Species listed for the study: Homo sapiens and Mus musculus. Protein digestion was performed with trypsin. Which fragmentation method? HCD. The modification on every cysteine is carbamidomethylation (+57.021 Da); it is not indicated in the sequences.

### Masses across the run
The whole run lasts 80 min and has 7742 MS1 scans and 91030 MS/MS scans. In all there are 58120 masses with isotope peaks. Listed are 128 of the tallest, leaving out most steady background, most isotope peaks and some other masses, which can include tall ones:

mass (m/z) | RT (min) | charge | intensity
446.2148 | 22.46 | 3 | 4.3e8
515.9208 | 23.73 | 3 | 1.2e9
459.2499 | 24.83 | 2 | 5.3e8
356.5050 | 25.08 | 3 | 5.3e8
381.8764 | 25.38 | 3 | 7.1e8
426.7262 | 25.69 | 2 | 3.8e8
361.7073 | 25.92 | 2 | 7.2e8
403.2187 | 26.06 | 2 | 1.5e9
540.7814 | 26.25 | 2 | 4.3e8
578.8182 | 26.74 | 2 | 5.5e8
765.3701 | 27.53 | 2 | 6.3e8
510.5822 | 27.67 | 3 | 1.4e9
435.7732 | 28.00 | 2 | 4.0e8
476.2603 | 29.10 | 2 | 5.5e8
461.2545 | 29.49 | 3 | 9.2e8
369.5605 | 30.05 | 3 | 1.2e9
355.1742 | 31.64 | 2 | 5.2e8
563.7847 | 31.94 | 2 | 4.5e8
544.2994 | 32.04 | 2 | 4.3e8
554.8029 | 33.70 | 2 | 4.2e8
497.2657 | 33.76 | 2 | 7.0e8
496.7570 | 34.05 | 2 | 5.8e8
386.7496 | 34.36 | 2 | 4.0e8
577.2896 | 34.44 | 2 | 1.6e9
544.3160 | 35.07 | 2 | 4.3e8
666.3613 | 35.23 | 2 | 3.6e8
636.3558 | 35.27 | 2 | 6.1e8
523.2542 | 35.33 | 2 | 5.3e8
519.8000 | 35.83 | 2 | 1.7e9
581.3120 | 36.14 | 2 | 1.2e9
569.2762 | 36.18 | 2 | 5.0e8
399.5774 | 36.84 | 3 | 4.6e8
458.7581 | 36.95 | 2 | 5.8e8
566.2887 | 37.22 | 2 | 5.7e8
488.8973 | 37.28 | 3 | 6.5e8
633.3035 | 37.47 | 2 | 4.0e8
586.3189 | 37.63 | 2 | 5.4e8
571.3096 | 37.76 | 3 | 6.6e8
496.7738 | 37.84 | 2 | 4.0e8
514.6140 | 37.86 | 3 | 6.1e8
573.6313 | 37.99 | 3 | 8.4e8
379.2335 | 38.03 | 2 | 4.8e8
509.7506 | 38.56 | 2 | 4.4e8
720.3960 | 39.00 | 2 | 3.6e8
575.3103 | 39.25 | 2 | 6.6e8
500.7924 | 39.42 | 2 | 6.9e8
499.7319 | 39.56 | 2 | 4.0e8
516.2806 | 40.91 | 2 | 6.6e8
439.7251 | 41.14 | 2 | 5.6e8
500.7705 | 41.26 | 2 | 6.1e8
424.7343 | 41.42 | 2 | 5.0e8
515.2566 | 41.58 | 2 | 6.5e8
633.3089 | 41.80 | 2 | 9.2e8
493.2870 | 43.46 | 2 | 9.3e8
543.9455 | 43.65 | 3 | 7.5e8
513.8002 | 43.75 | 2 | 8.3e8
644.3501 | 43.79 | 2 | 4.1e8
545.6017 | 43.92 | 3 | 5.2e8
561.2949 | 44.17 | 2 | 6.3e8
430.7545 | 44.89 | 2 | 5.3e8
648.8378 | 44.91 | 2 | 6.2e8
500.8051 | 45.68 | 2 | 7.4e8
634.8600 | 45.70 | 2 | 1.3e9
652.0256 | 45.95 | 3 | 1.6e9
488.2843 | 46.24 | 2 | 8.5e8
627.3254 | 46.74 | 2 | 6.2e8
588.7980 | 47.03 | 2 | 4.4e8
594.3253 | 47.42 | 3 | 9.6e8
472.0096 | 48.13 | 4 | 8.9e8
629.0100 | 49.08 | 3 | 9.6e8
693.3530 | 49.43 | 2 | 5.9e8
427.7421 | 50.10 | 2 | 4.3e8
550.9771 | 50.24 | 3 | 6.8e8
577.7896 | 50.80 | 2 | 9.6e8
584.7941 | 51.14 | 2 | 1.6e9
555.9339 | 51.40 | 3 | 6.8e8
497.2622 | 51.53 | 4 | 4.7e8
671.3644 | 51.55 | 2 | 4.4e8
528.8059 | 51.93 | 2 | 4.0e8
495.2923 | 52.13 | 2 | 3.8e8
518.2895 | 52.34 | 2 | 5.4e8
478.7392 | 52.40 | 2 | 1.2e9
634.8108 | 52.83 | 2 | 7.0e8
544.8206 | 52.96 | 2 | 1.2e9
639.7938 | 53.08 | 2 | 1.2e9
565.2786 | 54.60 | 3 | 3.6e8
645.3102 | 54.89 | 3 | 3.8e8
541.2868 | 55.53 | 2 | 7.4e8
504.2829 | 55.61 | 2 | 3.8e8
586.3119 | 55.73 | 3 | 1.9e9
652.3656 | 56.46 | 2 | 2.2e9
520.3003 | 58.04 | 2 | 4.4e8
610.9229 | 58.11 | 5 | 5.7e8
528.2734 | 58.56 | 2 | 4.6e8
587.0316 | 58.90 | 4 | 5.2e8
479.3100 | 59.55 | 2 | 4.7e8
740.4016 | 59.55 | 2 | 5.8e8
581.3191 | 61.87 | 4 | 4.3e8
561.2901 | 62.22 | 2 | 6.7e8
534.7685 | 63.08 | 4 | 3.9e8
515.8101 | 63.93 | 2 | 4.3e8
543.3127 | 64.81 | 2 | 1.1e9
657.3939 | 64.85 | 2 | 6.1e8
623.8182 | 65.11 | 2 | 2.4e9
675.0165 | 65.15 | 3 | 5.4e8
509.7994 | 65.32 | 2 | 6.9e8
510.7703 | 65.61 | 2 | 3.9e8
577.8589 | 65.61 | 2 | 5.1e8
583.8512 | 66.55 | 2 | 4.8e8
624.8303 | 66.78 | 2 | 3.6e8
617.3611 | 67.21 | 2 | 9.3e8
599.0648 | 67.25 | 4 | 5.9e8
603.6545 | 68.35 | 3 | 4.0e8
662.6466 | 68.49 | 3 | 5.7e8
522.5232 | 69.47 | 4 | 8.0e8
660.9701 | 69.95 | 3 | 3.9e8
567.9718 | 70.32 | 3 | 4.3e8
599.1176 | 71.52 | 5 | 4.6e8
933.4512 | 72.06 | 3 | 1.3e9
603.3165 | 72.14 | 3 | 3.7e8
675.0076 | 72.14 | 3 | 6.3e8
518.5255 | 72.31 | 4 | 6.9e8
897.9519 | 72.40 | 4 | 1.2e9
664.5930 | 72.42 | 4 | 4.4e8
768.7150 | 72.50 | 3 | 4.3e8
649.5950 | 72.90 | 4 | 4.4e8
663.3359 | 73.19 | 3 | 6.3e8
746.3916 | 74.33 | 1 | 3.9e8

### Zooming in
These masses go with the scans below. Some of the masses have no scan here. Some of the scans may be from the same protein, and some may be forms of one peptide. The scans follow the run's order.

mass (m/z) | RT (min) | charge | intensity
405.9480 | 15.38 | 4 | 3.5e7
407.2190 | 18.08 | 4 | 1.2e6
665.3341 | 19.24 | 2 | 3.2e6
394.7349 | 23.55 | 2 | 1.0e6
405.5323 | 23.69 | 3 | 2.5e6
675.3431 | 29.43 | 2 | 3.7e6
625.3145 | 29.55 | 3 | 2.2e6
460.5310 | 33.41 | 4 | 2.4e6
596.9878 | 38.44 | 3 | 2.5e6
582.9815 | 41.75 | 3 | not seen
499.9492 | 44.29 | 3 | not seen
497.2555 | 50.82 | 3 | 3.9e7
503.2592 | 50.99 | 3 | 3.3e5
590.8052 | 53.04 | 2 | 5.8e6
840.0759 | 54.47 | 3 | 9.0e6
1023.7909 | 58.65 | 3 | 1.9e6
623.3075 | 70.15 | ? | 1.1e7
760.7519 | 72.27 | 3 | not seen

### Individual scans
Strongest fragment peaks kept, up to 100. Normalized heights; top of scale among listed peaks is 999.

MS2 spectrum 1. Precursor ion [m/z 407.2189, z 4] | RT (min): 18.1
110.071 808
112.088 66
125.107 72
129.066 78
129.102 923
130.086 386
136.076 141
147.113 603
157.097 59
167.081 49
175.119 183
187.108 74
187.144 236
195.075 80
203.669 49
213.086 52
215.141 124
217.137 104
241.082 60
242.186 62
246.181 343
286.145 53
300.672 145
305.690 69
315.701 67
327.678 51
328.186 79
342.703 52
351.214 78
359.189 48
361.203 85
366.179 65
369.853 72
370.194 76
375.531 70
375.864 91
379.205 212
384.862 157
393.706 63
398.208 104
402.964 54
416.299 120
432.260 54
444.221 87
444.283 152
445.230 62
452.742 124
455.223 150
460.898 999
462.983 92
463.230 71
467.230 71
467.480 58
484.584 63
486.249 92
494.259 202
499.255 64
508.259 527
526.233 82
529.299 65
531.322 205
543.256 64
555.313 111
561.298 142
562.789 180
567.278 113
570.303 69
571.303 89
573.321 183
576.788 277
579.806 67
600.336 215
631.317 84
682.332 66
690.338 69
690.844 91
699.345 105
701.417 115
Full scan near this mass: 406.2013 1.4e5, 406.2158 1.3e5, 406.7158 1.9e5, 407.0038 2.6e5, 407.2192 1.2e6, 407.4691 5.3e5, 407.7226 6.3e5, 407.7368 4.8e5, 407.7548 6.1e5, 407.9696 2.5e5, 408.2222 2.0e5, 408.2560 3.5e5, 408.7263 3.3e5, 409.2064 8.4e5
Matched peaks: 147.113 = y1, 246.181 = y2, 486.249 = y8++, 328.186 = b5++, 393.706 = b6++, 508.259 = b8++, 576.788 = b9++, 384.862 = b9+++, 690.844 = b11++, 460.898 = b11+++, 129.102 = y1-H2O, 130.086 = y1-NH3, 499.255 = b8-H2O++, 682.332 = b11-NH3++, 402.964 = precursor-NH3++++, 366.179 = int. HLD, 110.071 = immonium H, 112.088 = immonium R-NH3
Candidate: RVRENMTQHLDVK
Confidence in the match: high, 99%
Protein: Calcium-transporting ATPase (Atp2b4, E9Q828)
Likely co-fragmented peptide: LKEPSLK [z=2] - 242.186 = b2, 444.283 = y4, 555.313 = b5, 573.321 = y5, 701.417 = y6

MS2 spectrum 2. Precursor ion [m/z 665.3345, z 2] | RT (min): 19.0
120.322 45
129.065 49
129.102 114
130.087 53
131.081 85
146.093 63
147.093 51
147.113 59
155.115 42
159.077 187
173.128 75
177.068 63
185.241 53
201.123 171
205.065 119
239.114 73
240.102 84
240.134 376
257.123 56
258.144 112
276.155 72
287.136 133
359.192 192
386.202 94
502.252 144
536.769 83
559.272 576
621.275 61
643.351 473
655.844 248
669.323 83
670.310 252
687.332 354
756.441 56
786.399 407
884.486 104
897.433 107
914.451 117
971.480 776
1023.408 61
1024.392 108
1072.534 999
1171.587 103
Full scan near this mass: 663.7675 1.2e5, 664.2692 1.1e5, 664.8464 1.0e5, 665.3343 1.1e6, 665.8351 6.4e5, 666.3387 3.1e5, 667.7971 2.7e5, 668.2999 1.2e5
Matched peaks: 147.113 = y1, 276.155 = y2, 502.252 = y4, 559.272 = y5, 687.332 = y6, 786.399 = y7, 914.451 = y8, 971.480 = y9, 1072.534 = y10, 536.769 = y10++, 1171.587 = y11, 159.077 = b2, 258.144 = b3, 359.192 = b4, 129.102 = y1-H2O, 130.087 = y1-NH3, 669.323 = y6-H2O, 670.310 = y6-NH3, 897.433 = y8-NH3, 240.134 = b3-H2O, 131.081 = a2, 173.128 = int. TV-CO, 201.123 = int. TV, 287.136 = int. TGQ, 386.202 = int. VTGQ
Candidate: GTVTGQVQGPEEK
Confidence in the match: high, 99%
Protein: Acylphosphatase-2 (Acyp2, P56375)

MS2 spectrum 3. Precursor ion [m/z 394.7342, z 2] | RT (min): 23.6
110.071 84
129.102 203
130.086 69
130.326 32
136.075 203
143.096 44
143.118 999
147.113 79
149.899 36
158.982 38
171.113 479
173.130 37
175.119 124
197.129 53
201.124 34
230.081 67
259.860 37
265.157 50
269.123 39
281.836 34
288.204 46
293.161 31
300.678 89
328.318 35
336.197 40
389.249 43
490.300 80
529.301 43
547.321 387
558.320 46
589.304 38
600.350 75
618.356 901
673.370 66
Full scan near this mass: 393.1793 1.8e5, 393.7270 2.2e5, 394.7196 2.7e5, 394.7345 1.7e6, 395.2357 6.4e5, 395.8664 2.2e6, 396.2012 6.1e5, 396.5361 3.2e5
Matched peaks: 175.119 = y1, 288.204 = y2, 389.249 = y3, 490.300 = y4, 547.321 = y5, 618.356 = y6, 171.113 = b2, 529.301 = y5-H2O, 265.157 = y5-H2O++, 600.350 = y6-H2O, 300.678 = y6-H2O++, 143.118 = a2
Candidate: GLAGTTIR
Confidence in the match: high, 99%
Protein: APC membrane recruitment protein 2 (Amer2, Q8CCJ4)

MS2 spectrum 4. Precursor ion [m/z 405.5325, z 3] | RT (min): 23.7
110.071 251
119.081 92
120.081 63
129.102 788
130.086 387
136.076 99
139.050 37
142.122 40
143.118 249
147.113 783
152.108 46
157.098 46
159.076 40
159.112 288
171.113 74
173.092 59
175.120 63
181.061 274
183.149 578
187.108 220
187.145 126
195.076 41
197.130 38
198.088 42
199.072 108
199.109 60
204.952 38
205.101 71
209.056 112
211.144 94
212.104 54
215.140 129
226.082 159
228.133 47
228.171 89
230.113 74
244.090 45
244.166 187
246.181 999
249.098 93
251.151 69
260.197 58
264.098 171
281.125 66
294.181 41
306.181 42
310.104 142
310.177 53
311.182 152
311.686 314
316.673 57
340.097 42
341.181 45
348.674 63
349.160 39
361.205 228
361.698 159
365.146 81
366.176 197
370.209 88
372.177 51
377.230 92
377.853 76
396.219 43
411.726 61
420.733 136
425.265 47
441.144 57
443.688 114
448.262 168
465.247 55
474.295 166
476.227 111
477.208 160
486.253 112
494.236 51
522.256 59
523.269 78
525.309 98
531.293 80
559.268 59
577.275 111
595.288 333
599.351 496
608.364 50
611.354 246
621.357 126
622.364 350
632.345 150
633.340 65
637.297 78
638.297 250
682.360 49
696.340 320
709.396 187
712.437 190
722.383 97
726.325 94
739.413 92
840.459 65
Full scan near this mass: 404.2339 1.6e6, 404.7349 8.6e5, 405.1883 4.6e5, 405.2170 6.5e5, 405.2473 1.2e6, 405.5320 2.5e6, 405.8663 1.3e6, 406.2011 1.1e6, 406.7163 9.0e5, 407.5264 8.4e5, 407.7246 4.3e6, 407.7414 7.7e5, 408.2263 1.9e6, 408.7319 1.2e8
Against scan 1, this peptide measures about 411.27 Da lighter. Recurring here: scan 1's y1, y2 and y8++.
Matched peaks: 147.113 = y1, 246.181 = y2, 361.205 = y3, 474.295 = y4, 611.354 = y5, 306.181 = y5++, 739.413 = y6, 370.209 = y6++, 840.459 = y7, 420.733 = y7++, 486.253 = y8++, 244.090 = b2, 129.102 = y1-H2O, 130.086 = y1-NH3, 228.171 = y2-H2O, 722.383 = y6-NH3, 361.698 = y6-NH3++, 411.726 = y7-H2O++, 226.082 = b2-H2O, 366.176 = int. HLD, 465.247 = int. HLDV, 494.236 = int. QHLD, 110.071 = immonium H
Candidate: ENMTQHLDVK
Confidence in the match: high, 99%
Protein: Calcium-transporting ATPase (Atp2b4, E9Q828)

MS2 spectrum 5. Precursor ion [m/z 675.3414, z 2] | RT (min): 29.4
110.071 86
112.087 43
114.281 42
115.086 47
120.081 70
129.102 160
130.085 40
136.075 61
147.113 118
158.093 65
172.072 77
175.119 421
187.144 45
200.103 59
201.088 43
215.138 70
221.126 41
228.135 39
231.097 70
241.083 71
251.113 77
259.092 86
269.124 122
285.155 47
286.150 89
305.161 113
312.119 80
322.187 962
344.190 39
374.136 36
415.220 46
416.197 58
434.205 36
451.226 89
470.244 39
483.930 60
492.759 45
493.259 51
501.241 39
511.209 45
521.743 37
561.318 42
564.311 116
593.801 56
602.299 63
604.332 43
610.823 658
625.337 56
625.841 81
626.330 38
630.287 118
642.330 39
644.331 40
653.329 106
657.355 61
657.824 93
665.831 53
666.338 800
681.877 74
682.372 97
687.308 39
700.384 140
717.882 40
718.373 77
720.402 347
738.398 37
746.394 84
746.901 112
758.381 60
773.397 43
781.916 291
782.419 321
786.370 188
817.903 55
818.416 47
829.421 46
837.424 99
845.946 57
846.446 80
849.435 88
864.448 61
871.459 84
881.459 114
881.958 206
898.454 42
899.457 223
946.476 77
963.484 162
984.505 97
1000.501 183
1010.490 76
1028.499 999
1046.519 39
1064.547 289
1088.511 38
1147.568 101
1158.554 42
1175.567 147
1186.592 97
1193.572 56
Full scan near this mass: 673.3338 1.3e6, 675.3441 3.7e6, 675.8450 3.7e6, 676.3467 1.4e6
Matched peaks: 175.119 = y1, 322.187 = y2, 451.226 = y3, 564.311 = y4, 720.402 = y6, 849.435 = y7, 963.484 = y8, 1064.547 = y9, 610.823 = y10++, 286.150 = b2, 501.241 = b4, 630.287 = b5, 687.308 = b6, 786.370 = b7, 899.457 = b8, 1028.499 = b9, 1175.567 = b10, 158.093 = y1-NH3, 305.161 = y2-NH3, 434.205 = y3-NH3, 946.476 = y8-NH3, 1046.519 = y9-H2O, 602.299 = y10-NH3++, 269.124 = b2-NH3, 881.459 = b8-H2O, 1010.490 = b9-H2O, 1158.554 = b10-NH3, 758.381 = a7, 871.459 = a8, 1000.501 = a9, 1147.568 = a10, 666.338 = precursor-H2O++, 112.087 = immonium R-NH3, 120.081 = immonium F
Candidate: ERTNEGVIEFR
Confidence in the match: high, 99%
Protein: Serine/arginine-rich splicing factor 6 (Srsf6, Q3TWW8)

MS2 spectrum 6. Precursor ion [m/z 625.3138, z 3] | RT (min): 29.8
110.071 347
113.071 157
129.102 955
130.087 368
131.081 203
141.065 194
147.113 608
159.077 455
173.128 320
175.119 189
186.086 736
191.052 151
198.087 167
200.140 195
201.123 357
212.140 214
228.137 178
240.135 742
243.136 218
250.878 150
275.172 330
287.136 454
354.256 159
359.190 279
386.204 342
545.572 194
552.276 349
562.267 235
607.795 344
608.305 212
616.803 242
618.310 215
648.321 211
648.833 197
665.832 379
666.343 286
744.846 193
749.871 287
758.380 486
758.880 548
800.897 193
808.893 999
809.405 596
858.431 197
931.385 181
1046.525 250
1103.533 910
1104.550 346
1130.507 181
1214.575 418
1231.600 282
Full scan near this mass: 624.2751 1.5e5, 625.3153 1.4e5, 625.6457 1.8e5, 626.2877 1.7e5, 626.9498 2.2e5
Against scan 2, this peptide measures about 544.27 Da heavier. Shared peaks include that scan's b2, b4 and y1. Moved by the same mass, divided by the ion's charge: that scan's y4 to 1046.525 (y9 here), y5 to 1103.533 (y10 here), y6 to 1231.600 (y11 here), y10++ to 808.893 (y15++ here).
Matched peaks: 147.113 = y1, 1046.525 = y9, 1103.533 = y10, 552.276 = y10++, 1231.600 = y11, 665.832 = y12++, 758.380 = y14++, 808.893 = y15++, 858.431 = y16++, 159.077 = b2, 359.190 = b4, 129.102 = y1-H2O, 130.087 = y1-NH3, 1214.575 = y11-NH3, 607.795 = y11-NH3++, 749.871 = y14-NH3++, 141.065 = b2-H2O, 240.135 = b3-H2O, 131.081 = a2, 173.128 = int. TV-CO, 186.086 = int. GQ, 200.140 = int. QV-CO, 201.123 = int. TV, 228.137 = int. QV, 287.136 = int. TGQ, 386.204 = int. VTGQ, 758.880 = y14++ iso1
Candidate: GTVTGQVQGPEEKVDAMK
Confidence in the match: fairly high, 90%
Protein: Acylphosphatase-2 (Acyp2, P56375)

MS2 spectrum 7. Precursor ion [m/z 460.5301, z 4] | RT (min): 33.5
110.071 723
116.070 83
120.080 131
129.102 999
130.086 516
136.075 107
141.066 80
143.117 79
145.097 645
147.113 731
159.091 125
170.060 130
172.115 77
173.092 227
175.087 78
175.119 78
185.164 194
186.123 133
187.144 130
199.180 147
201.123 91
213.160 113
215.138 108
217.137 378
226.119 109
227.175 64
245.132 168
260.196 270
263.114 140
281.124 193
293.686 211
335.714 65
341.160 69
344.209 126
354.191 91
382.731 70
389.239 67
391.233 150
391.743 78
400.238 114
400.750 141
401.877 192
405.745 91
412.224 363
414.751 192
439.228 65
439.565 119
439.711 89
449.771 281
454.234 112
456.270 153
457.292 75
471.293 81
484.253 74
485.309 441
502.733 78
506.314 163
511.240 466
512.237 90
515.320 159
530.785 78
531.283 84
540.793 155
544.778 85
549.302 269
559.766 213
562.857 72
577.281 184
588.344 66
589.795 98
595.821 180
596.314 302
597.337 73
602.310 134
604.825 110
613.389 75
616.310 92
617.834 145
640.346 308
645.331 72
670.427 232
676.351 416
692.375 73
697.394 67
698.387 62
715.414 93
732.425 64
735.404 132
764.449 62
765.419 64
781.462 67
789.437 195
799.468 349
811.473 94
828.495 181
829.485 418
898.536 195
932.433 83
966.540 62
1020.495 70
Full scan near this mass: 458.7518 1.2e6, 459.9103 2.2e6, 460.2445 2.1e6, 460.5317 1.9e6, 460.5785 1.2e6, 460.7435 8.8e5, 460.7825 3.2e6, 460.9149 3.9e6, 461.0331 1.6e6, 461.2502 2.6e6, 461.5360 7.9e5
Matched peaks: 147.113 = y1, 260.196 = y2, 485.309 = y4, 670.427 = y6, 335.714 = y6++, 799.468 = y7, 400.238 = y7++, 898.536 = y8, 449.771 = y8++, 506.314 = y9++, 562.857 = y10++, 715.414 = b6, 828.495 = b7, 414.751 = b7++, 471.293 = b8++, 129.102 = y1-H2O, 130.086 = y1-NH3, 781.462 = y7-H2O, 391.233 = y7-H2O++, 484.253 = b4-NH3, 597.337 = b5-NH3, 697.394 = b6-H2O, 698.387 = b6-NH3, 811.473 = b7-NH3, 405.745 = b7-H2O++
Candidate: KRESLTLIVEGKPQIK
Confidence in the match: high, 99%
Protein: CD166 antigen (Alcam, Q61490)

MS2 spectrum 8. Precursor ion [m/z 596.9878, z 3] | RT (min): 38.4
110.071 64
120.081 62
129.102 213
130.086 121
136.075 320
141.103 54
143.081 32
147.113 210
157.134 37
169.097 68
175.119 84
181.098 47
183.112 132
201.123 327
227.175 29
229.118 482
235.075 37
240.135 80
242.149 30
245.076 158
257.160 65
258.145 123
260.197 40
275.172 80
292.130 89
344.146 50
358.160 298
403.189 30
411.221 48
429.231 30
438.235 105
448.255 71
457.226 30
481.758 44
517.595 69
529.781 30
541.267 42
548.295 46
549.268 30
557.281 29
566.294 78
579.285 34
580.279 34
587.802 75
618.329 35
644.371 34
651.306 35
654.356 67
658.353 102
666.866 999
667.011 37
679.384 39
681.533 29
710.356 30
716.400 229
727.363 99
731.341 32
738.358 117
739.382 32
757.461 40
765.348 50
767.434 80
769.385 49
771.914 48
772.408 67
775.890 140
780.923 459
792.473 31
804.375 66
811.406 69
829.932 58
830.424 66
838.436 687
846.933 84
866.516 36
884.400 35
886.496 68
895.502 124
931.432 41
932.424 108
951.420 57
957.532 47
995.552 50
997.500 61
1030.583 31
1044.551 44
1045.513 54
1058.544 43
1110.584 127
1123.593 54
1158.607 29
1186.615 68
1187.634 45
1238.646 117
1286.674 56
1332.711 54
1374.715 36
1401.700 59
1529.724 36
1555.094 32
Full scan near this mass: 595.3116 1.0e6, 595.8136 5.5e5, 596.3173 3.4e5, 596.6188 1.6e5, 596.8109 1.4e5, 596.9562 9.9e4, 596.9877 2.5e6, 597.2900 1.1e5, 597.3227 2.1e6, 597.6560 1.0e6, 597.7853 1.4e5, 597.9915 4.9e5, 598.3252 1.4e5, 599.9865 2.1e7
Matched peaks: 147.113 = y1, 275.172 = y2, 438.235 = y3, 566.294 = y4, 679.384 = y5, 1332.711 = y11, 666.866 = y11++, 716.400 = y12++, 780.923 = y13++, 838.436 = y14++, 229.118 = b2, 358.160 = b3, 457.226 = b4, 997.500 = b9, 1110.584 = b10, 129.102 = y1-H2O, 130.086 = y1-NH3, 257.160 = y2-H2O, 258.145 = y2-NH3, 549.268 = y4-NH3, 658.353 = y11-NH3++, 771.914 = y13-H2O++, 772.408 = y13-NH3++, 829.932 = y14-NH3++, 201.123 = a2, 227.175 = int. LI, 242.149 = int. IQ, 245.076 = int. DE, 292.130 = int. QY, 344.146 = int. DEV, 654.356 = int. PSRAEL, 136.075 = immonium Y
Candidate: IDEVPSRAELIQYQK
Confidence in the match: high, 99%
Protein: Coiled-coil domain-containing protein 93 (Ccdc93, Q7TQK5)

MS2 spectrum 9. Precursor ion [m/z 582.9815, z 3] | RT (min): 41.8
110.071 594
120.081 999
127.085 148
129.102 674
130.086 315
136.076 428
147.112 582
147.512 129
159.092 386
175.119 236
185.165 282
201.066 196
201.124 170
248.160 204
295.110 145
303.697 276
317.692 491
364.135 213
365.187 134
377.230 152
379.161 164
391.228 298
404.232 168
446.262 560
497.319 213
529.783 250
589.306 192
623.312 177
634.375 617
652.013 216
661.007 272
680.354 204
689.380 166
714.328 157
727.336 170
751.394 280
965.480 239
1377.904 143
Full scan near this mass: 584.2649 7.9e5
Matched peaks: 147.112 = y1, 404.232 = y3, 589.306 = y5, 965.480 = y8, 497.319 = b4, 634.375 = b5, 317.692 = b5++, 391.228 = b6++, 529.783 = b8++, 129.102 = y1-H2O, 130.086 = y1-NH3, 201.124 = y2-NH3, 120.081 = b2-NH3++, 110.071 = immonium H, 136.076 = immonium Y, 159.092 = immonium W
Candidate: VRIQHFYNVGQWAK isolated at M+1
Confidence in the match: high, 99%
Protein: DOMON domain-containing protein FRRS1L (Frrs1l, B1AXV0)

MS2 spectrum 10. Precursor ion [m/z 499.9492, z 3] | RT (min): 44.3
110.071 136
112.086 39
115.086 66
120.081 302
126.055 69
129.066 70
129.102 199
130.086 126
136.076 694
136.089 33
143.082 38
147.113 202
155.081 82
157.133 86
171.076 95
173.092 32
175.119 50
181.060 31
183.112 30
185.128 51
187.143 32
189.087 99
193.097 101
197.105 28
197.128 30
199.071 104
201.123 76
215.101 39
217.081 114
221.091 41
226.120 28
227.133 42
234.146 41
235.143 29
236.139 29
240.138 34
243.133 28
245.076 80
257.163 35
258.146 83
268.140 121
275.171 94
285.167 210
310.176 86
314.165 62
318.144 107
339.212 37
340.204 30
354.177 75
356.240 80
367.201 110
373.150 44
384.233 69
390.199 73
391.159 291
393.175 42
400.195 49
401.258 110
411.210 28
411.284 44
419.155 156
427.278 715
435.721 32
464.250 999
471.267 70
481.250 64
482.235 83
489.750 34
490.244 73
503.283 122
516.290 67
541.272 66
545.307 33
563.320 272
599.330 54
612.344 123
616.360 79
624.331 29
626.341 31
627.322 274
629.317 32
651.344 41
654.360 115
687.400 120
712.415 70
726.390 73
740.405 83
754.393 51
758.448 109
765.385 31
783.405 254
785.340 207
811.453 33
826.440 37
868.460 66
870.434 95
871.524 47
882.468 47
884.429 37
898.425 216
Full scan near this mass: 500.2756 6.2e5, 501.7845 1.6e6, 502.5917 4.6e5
Matched peaks: 147.113 = y1, 275.171 = y2, 390.199 = y3, 503.283 = y4, 616.360 = y5, 687.400 = y6, 758.448 = y7, 871.524 = y8, 400.195 = b3, 627.322 = b5, 314.165 = b5++, 740.405 = b6, 811.453 = b7, 882.468 = b8, 612.344 = b11++, 129.102 = y1-H2O, 130.086 = y1-NH3, 257.163 = y2-H2O, 258.146 = y2-NH3, 268.140 = b2-H2O, 481.250 = b4-H2O, 482.235 = b4-NH3, 599.330 = a5, 712.415 = a6, 112.086 = immonium R-NH3
Candidate: ERNVQIAAILDQK
Confidence in the match: high, 99%
Protein: RUN and FYVE domain-containing protein 2 (Rufy2, Q8R4C2)

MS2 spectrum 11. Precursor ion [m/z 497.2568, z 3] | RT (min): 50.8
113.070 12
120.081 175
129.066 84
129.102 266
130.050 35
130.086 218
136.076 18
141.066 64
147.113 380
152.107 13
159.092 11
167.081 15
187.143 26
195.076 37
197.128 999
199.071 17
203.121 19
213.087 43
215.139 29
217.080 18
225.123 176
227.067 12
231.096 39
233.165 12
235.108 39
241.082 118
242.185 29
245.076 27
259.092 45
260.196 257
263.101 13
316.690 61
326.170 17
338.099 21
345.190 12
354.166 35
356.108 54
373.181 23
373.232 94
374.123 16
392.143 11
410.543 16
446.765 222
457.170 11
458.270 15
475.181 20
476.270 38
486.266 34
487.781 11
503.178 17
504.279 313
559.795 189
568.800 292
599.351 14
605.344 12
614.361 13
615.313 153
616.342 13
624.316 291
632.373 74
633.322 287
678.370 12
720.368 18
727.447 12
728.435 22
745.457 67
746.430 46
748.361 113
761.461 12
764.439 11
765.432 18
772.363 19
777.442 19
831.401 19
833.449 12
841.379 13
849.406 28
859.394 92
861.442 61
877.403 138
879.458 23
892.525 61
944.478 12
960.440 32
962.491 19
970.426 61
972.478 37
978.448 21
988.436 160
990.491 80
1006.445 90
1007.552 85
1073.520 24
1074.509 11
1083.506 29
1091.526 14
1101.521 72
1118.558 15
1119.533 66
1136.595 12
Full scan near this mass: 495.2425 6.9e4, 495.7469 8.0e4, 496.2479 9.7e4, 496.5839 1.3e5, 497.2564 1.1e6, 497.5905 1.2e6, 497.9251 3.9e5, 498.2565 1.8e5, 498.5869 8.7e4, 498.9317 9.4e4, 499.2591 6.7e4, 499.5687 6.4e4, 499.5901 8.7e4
Matched peaks: 147.113 = y1, 260.196 = y2, 476.270 = y4, 632.373 = y5, 316.690 = y5++, 745.457 = y6, 373.232 = y6++, 892.525 = y7, 446.765 = y7++, 1007.552 = y8, 504.279 = y8++, 1136.595 = y9, 568.800 = y9++, 624.316 = y10++, 354.166 = b3, 1101.521 = b9, 129.102 = y1-H2O, 130.086 = y1-NH3, 242.185 = y2-H2O, 614.361 = y5-H2O, 727.447 = y6-H2O, 728.435 = y6-NH3, 559.795 = y9-H2O++, 615.313 = y10-H2O++, 225.123 = b2-H2O, 1083.506 = b9-H2O, 215.139 = a2, 326.170 = a3, 1073.520 = a9, 199.071 = int. SE-H2O, 213.087 = int. E[Dehydrated]E-CO, 217.080 = int. SE, 227.067 = int. ED-H2O, 235.108 = int. DF-CO, 241.082 = int. E[Dehydrated]E, 245.076 = int. ED, 263.101 = int. DF, 338.099 = int. E[Dehydrated]ED-H2O, 356.108 = int. E[Dehydrated]ED, 373.181 = int. RSE, 392.143 = int. EDF, 486.266 = int. IRSE, 503.178 = int. E[Dehydrated]EDF, 120.081 = immonium F
Candidate: ELE[Dehydrated]EDFIRSELK
Confidence in the match: low, 50%
Other contenders: E[Dehydrated]LEEDFIRSELK - very low, 25%; ELEE[Dehydrated]DFIRSELK - very low, 10%
Protein: Coactosin-like protein (Cotl1, Q9CQI6)

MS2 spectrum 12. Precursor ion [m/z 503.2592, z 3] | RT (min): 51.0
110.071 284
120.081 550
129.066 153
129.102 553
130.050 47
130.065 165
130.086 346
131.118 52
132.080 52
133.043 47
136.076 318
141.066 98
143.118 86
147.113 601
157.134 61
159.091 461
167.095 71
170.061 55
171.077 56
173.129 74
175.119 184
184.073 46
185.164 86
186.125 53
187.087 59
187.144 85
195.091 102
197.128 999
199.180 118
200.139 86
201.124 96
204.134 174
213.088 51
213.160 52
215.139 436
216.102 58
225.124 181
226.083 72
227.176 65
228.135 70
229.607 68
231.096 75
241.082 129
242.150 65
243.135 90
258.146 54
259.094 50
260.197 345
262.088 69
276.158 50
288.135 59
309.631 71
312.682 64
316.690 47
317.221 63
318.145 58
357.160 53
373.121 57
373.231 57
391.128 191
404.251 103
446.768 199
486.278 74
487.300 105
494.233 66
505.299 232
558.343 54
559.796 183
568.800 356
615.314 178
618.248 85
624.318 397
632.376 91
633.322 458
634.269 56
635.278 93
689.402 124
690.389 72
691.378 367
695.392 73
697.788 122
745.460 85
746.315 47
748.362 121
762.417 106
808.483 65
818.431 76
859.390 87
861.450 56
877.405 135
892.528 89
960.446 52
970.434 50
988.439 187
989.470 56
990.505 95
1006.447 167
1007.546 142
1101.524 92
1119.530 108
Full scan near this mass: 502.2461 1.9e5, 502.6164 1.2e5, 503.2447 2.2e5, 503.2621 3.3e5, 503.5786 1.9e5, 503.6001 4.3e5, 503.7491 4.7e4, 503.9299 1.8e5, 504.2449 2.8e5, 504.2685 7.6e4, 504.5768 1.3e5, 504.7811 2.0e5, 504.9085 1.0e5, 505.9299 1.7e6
Matched peaks: 147.113 = y1, 260.197 = y2, 632.376 = y5, 316.690 = y5++, 745.460 = y6, 373.231 = y6++, 892.528 = y7, 446.768 = y7++, 1007.546 = y8, 568.800 = y9++, 633.322 = y10++, 243.135 = b2, 1119.530 = b9, 129.102 = y1-H2O, 130.086 = y1-NH3, 559.796 = y9-H2O++, 624.318 = y10-H2O++, 225.124 = b2-H2O, 1101.524 = b9-H2O, 215.139 = a2, 120.081 = immonium F
Candidate: ELEEDFIRSELK
Confidence in the match: high, 99%
Protein: Coactosin-like protein (Cotl1, Q9CQI6)

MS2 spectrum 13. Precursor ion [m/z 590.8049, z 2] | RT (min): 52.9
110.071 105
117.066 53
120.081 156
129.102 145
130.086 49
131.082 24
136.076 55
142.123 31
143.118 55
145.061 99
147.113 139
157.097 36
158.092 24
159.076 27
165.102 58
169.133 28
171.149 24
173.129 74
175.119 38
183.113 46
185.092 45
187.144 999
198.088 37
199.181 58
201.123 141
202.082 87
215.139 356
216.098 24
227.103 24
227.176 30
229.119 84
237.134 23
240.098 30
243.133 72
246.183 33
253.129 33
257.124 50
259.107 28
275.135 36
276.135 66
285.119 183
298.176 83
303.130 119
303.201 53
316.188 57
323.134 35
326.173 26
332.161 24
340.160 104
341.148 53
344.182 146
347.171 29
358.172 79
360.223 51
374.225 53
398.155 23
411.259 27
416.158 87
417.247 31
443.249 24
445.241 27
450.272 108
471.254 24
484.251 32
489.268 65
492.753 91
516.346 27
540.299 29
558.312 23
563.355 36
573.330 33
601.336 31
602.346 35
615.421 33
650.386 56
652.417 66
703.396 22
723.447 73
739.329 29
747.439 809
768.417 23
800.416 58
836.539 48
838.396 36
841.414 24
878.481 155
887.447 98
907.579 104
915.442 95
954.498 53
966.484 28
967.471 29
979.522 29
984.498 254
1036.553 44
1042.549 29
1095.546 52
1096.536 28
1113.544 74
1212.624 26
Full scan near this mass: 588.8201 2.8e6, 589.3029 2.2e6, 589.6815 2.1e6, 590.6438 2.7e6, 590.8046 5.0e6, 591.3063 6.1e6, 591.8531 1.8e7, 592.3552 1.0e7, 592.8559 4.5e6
Matched peaks: 147.113 = y1, 246.183 = y2, 303.201 = y3, 450.272 = y4, 563.355 = y5, 650.386 = y6, 747.439 = y7, 374.225 = y7++, 878.481 = y8, 979.522 = y9, 1036.553 = y10, 145.061 = b2, 202.082 = b3, 303.130 = b4, 129.102 = y1-H2O, 130.086 = y1-NH3, 285.119 = b4-H2O, 416.158 = b5-H2O, 117.066 = a2, 275.135 = a4, 198.088 = int. GGT-H2O, 216.098 = int. GGT, 298.176 = int. PSI, 417.247 = int. IFGV, 445.241 = int. PSIF, 601.336 = int. PSIFGV, 120.081 = immonium F
Candidate: SGGTMPSIFGVK
Confidence in the match: high, 99%
Protein: APC membrane recruitment protein 2 (Amer2, Q8CCJ4)

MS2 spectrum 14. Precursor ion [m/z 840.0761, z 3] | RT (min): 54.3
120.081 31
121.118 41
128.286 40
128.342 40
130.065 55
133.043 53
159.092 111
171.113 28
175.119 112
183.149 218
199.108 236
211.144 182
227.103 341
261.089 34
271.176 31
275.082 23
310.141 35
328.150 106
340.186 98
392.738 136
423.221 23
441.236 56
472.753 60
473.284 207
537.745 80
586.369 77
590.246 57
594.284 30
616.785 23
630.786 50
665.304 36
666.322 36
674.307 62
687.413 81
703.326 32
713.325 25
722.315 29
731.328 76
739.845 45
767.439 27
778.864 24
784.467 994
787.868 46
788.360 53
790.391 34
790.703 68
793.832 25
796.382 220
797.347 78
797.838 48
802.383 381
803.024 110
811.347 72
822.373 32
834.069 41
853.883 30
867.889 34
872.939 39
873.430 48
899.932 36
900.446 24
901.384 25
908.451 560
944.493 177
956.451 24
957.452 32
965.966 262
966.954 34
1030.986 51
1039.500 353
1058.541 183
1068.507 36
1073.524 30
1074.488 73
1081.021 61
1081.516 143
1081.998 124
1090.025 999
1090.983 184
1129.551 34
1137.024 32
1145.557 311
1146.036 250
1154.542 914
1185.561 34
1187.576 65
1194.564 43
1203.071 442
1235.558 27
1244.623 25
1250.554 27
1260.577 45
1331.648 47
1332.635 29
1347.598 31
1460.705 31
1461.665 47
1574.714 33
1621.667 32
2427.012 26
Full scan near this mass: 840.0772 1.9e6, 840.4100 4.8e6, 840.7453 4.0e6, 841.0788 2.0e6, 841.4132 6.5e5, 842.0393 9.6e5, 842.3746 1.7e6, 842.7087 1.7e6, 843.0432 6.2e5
Matched peaks: 175.119 = y1, 473.284 = y4, 586.369 = y5, 687.413 = y6, 784.467 = y7, 392.738 = y7++, 944.493 = y8, 472.753 = y8++, 1058.541 = y9, 1145.557 = y10, 1331.648 = y11, 666.322 = y11++, 872.939 = y14++, 908.451 = y15++, 965.966 = y16++, 1039.500 = y17++, 1090.025 = y18++, 1154.542 = y19++, 1203.071 = y20++, 802.383 = y20+++, 211.144 = b2, 340.186 = b3, 441.236 = b4, 703.326 = b6, 1187.576 = b10, 594.284 = b10++, 1460.705 = b12, 1574.714 = b13, 787.868 = b13++, 867.889 = b14++, 271.176 = y2-NH3, 767.439 = y7-NH3, 899.932 = y15-NH3++, 957.452 = y16-NH3++, 1030.986 = y17-NH3++, 1081.021 = y18-H2O++, 1081.516 = y18-NH3++, 1146.036 = y19-NH3++, 1194.564 = y20-NH3++, 423.221 = b4-H2O, 778.864 = b13-H2O++, 183.149 = a2, 834.069 = precursor-H2O+++, 171.113 = int. IG, 199.108 = int. PT, 227.103 = int. PE, 275.082 = int. NC, 310.141 = int. PET-H2O, 328.150 = int. PET, 590.246 = int. PETFD, 120.081 = immonium F, 133.043 = immonium C(cam), 159.092 = immonium W
Candidate: LPETFDAREQWSNCPTIGQIR
Confidence in the match: high, 99%
Protein: Cathepsin B (Ctsb, P10605)

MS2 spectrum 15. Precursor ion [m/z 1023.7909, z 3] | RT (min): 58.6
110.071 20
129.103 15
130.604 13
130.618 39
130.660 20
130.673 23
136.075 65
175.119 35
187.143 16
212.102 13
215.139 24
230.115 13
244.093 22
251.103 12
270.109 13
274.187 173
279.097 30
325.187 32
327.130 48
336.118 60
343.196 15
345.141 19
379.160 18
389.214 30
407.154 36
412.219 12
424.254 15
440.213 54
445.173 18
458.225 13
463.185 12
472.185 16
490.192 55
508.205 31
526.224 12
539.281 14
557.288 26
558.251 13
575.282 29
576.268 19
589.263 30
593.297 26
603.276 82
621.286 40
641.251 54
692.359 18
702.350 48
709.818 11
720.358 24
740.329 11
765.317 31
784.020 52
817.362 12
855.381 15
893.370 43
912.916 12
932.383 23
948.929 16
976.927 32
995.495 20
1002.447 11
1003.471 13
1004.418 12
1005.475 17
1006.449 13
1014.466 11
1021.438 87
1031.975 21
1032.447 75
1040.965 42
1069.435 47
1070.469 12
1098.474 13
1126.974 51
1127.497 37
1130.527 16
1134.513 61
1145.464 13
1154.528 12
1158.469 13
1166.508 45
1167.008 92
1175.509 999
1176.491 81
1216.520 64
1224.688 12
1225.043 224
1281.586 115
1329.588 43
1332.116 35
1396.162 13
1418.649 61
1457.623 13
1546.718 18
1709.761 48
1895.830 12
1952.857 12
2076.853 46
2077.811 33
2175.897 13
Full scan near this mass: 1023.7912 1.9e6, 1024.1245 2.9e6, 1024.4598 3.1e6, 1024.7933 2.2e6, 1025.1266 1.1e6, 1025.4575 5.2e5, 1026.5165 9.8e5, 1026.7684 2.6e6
Matched peaks: 175.119 = y1, 274.187 = y2, 389.214 = y3, 765.317 = y6, 893.370 = y7, 1021.438 = y8, 1134.513 = y9, 1281.586 = y10, 1418.649 = y11, 709.818 = y11++, 1546.718 = y12, 1709.761 = y13, 855.381 = y13++, 912.916 = y14++, 1895.830 = y15, 1952.857 = y16, 976.927 = y16++, 1040.965 = y17++, 1098.474 = y18++, 1126.974 = y19++, 1175.509 = y20++, 1225.043 = y21++, 1332.116 = y23++, 279.097 = b2, 336.118 = b3, 407.154 = b4, 508.205 = b5, 621.286 = b6, 720.358 = b7, 1004.418 = y8-NH3, 1032.447 = y17-NH3++, 1166.508 = y20-H2O++, 1167.008 = y20-NH3++, 1216.520 = y21-NH3++, 490.192 = b5-H2O, 603.276 = b6-H2O, 702.350 = b7-H2O, 251.103 = a2, 379.160 = a4, 692.359 = a7, 187.143 = int. TI-CO, 212.102 = int. GAT-H2O, 215.139 = int. TI, 230.115 = int. GAT, 244.093 = int. DQ, 270.109 = int. PGD, 343.196 = int. GATI, 345.141 = int. DGAT, 526.224 = int. PGDQGA, 110.071 = immonium H, 136.075 = immonium Y
Candidate: YDGATIVPGDQGADYQHFIQQCTDDVR
Confidence in the match: high, 99%
Protein: Coactosin-like protein (Cotl1, Q9CQI6)

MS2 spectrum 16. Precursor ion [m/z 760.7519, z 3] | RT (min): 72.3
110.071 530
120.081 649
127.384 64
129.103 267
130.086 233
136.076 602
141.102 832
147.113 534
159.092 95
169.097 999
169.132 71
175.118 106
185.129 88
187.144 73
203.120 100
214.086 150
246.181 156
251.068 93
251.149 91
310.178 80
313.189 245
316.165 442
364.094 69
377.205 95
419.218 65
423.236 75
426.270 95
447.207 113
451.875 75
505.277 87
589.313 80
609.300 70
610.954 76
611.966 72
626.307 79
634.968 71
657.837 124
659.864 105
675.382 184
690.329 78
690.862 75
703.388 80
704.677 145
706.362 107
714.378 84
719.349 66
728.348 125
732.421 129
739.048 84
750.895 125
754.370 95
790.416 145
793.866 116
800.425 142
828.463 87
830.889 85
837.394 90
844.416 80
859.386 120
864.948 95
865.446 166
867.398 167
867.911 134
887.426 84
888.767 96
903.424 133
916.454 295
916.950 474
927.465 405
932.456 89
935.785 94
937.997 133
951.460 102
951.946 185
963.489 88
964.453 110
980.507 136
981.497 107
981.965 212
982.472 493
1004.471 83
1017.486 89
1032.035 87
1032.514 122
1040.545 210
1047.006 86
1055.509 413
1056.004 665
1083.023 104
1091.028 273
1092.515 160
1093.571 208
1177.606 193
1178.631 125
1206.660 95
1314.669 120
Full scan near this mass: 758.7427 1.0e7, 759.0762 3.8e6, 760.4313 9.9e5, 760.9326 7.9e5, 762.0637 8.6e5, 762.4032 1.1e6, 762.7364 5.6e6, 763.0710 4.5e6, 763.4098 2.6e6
Matched peaks: no ion series assigned
Candidate: no reliable match

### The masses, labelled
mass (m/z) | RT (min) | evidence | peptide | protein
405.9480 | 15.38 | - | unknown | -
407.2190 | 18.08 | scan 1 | RVRENMTQHLDVK | Atp2b4
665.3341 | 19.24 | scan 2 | GTVTGQVQGPEEK | Acyp2
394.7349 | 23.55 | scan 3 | GLAGTTIR | Amer2
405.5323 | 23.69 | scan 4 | ENMTQHLDVK | Atp2b4
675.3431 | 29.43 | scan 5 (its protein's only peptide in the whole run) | ERTNEGVIEFR | Srsf6 (rests on one peptide)
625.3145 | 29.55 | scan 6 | GTVTGQVQGPEEKVDAMK | Acyp2
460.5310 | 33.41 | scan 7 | KRESLTLIVEGKPQIK | Alcam
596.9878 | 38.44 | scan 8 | IDEVPSRAELIQYQK | Ccdc93
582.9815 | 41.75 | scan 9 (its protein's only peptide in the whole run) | VRIQHFYNVGQWAK isolated at M+1 | Frrs1l (rests on one peptide)
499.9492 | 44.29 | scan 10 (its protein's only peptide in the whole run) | ERNVQIAAILDQK | Rufy2 (rests on one peptide)
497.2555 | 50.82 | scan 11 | ELE[Dehydrated]EDFIRSELK (site uncertain) | Cotl1
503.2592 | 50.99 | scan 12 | ELEEDFIRSELK | Cotl1
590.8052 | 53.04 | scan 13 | SGGTMPSIFGVK | Amer2
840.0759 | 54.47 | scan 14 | LPETFDAREQWSNCPTIGQIR | Ctsb
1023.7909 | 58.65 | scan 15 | YDGATIVPGDQGADYQHFIQQCTDDVR | Cotl1
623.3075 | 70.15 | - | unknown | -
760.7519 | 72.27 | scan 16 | unknown | -

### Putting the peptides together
- Scans 1 and 4: 2 peptides of Calcium-transporting ATPase (Atp2b4, E9Q828). These scans cover residues 1119-1131 of its 1172 residues.
- Scans 2 and 6: 2 peptides of Acylphosphatase-2 (Acyp2, P56375). These scans cover residues 53-70 of its 106 residues.
- Scans 3 and 13: 2 peptides of APC membrane recruitment protein 2 (Amer2, Q8CCJ4). These scans cover residues 71-82 and 654-661 of its 672 residues.
- Scans 11, 12 and 15: 2 peptides of Coactosin-like protein (Cotl1, Q9CQI6). These scans cover residues 31-57 and 119-130 of its 142 residues.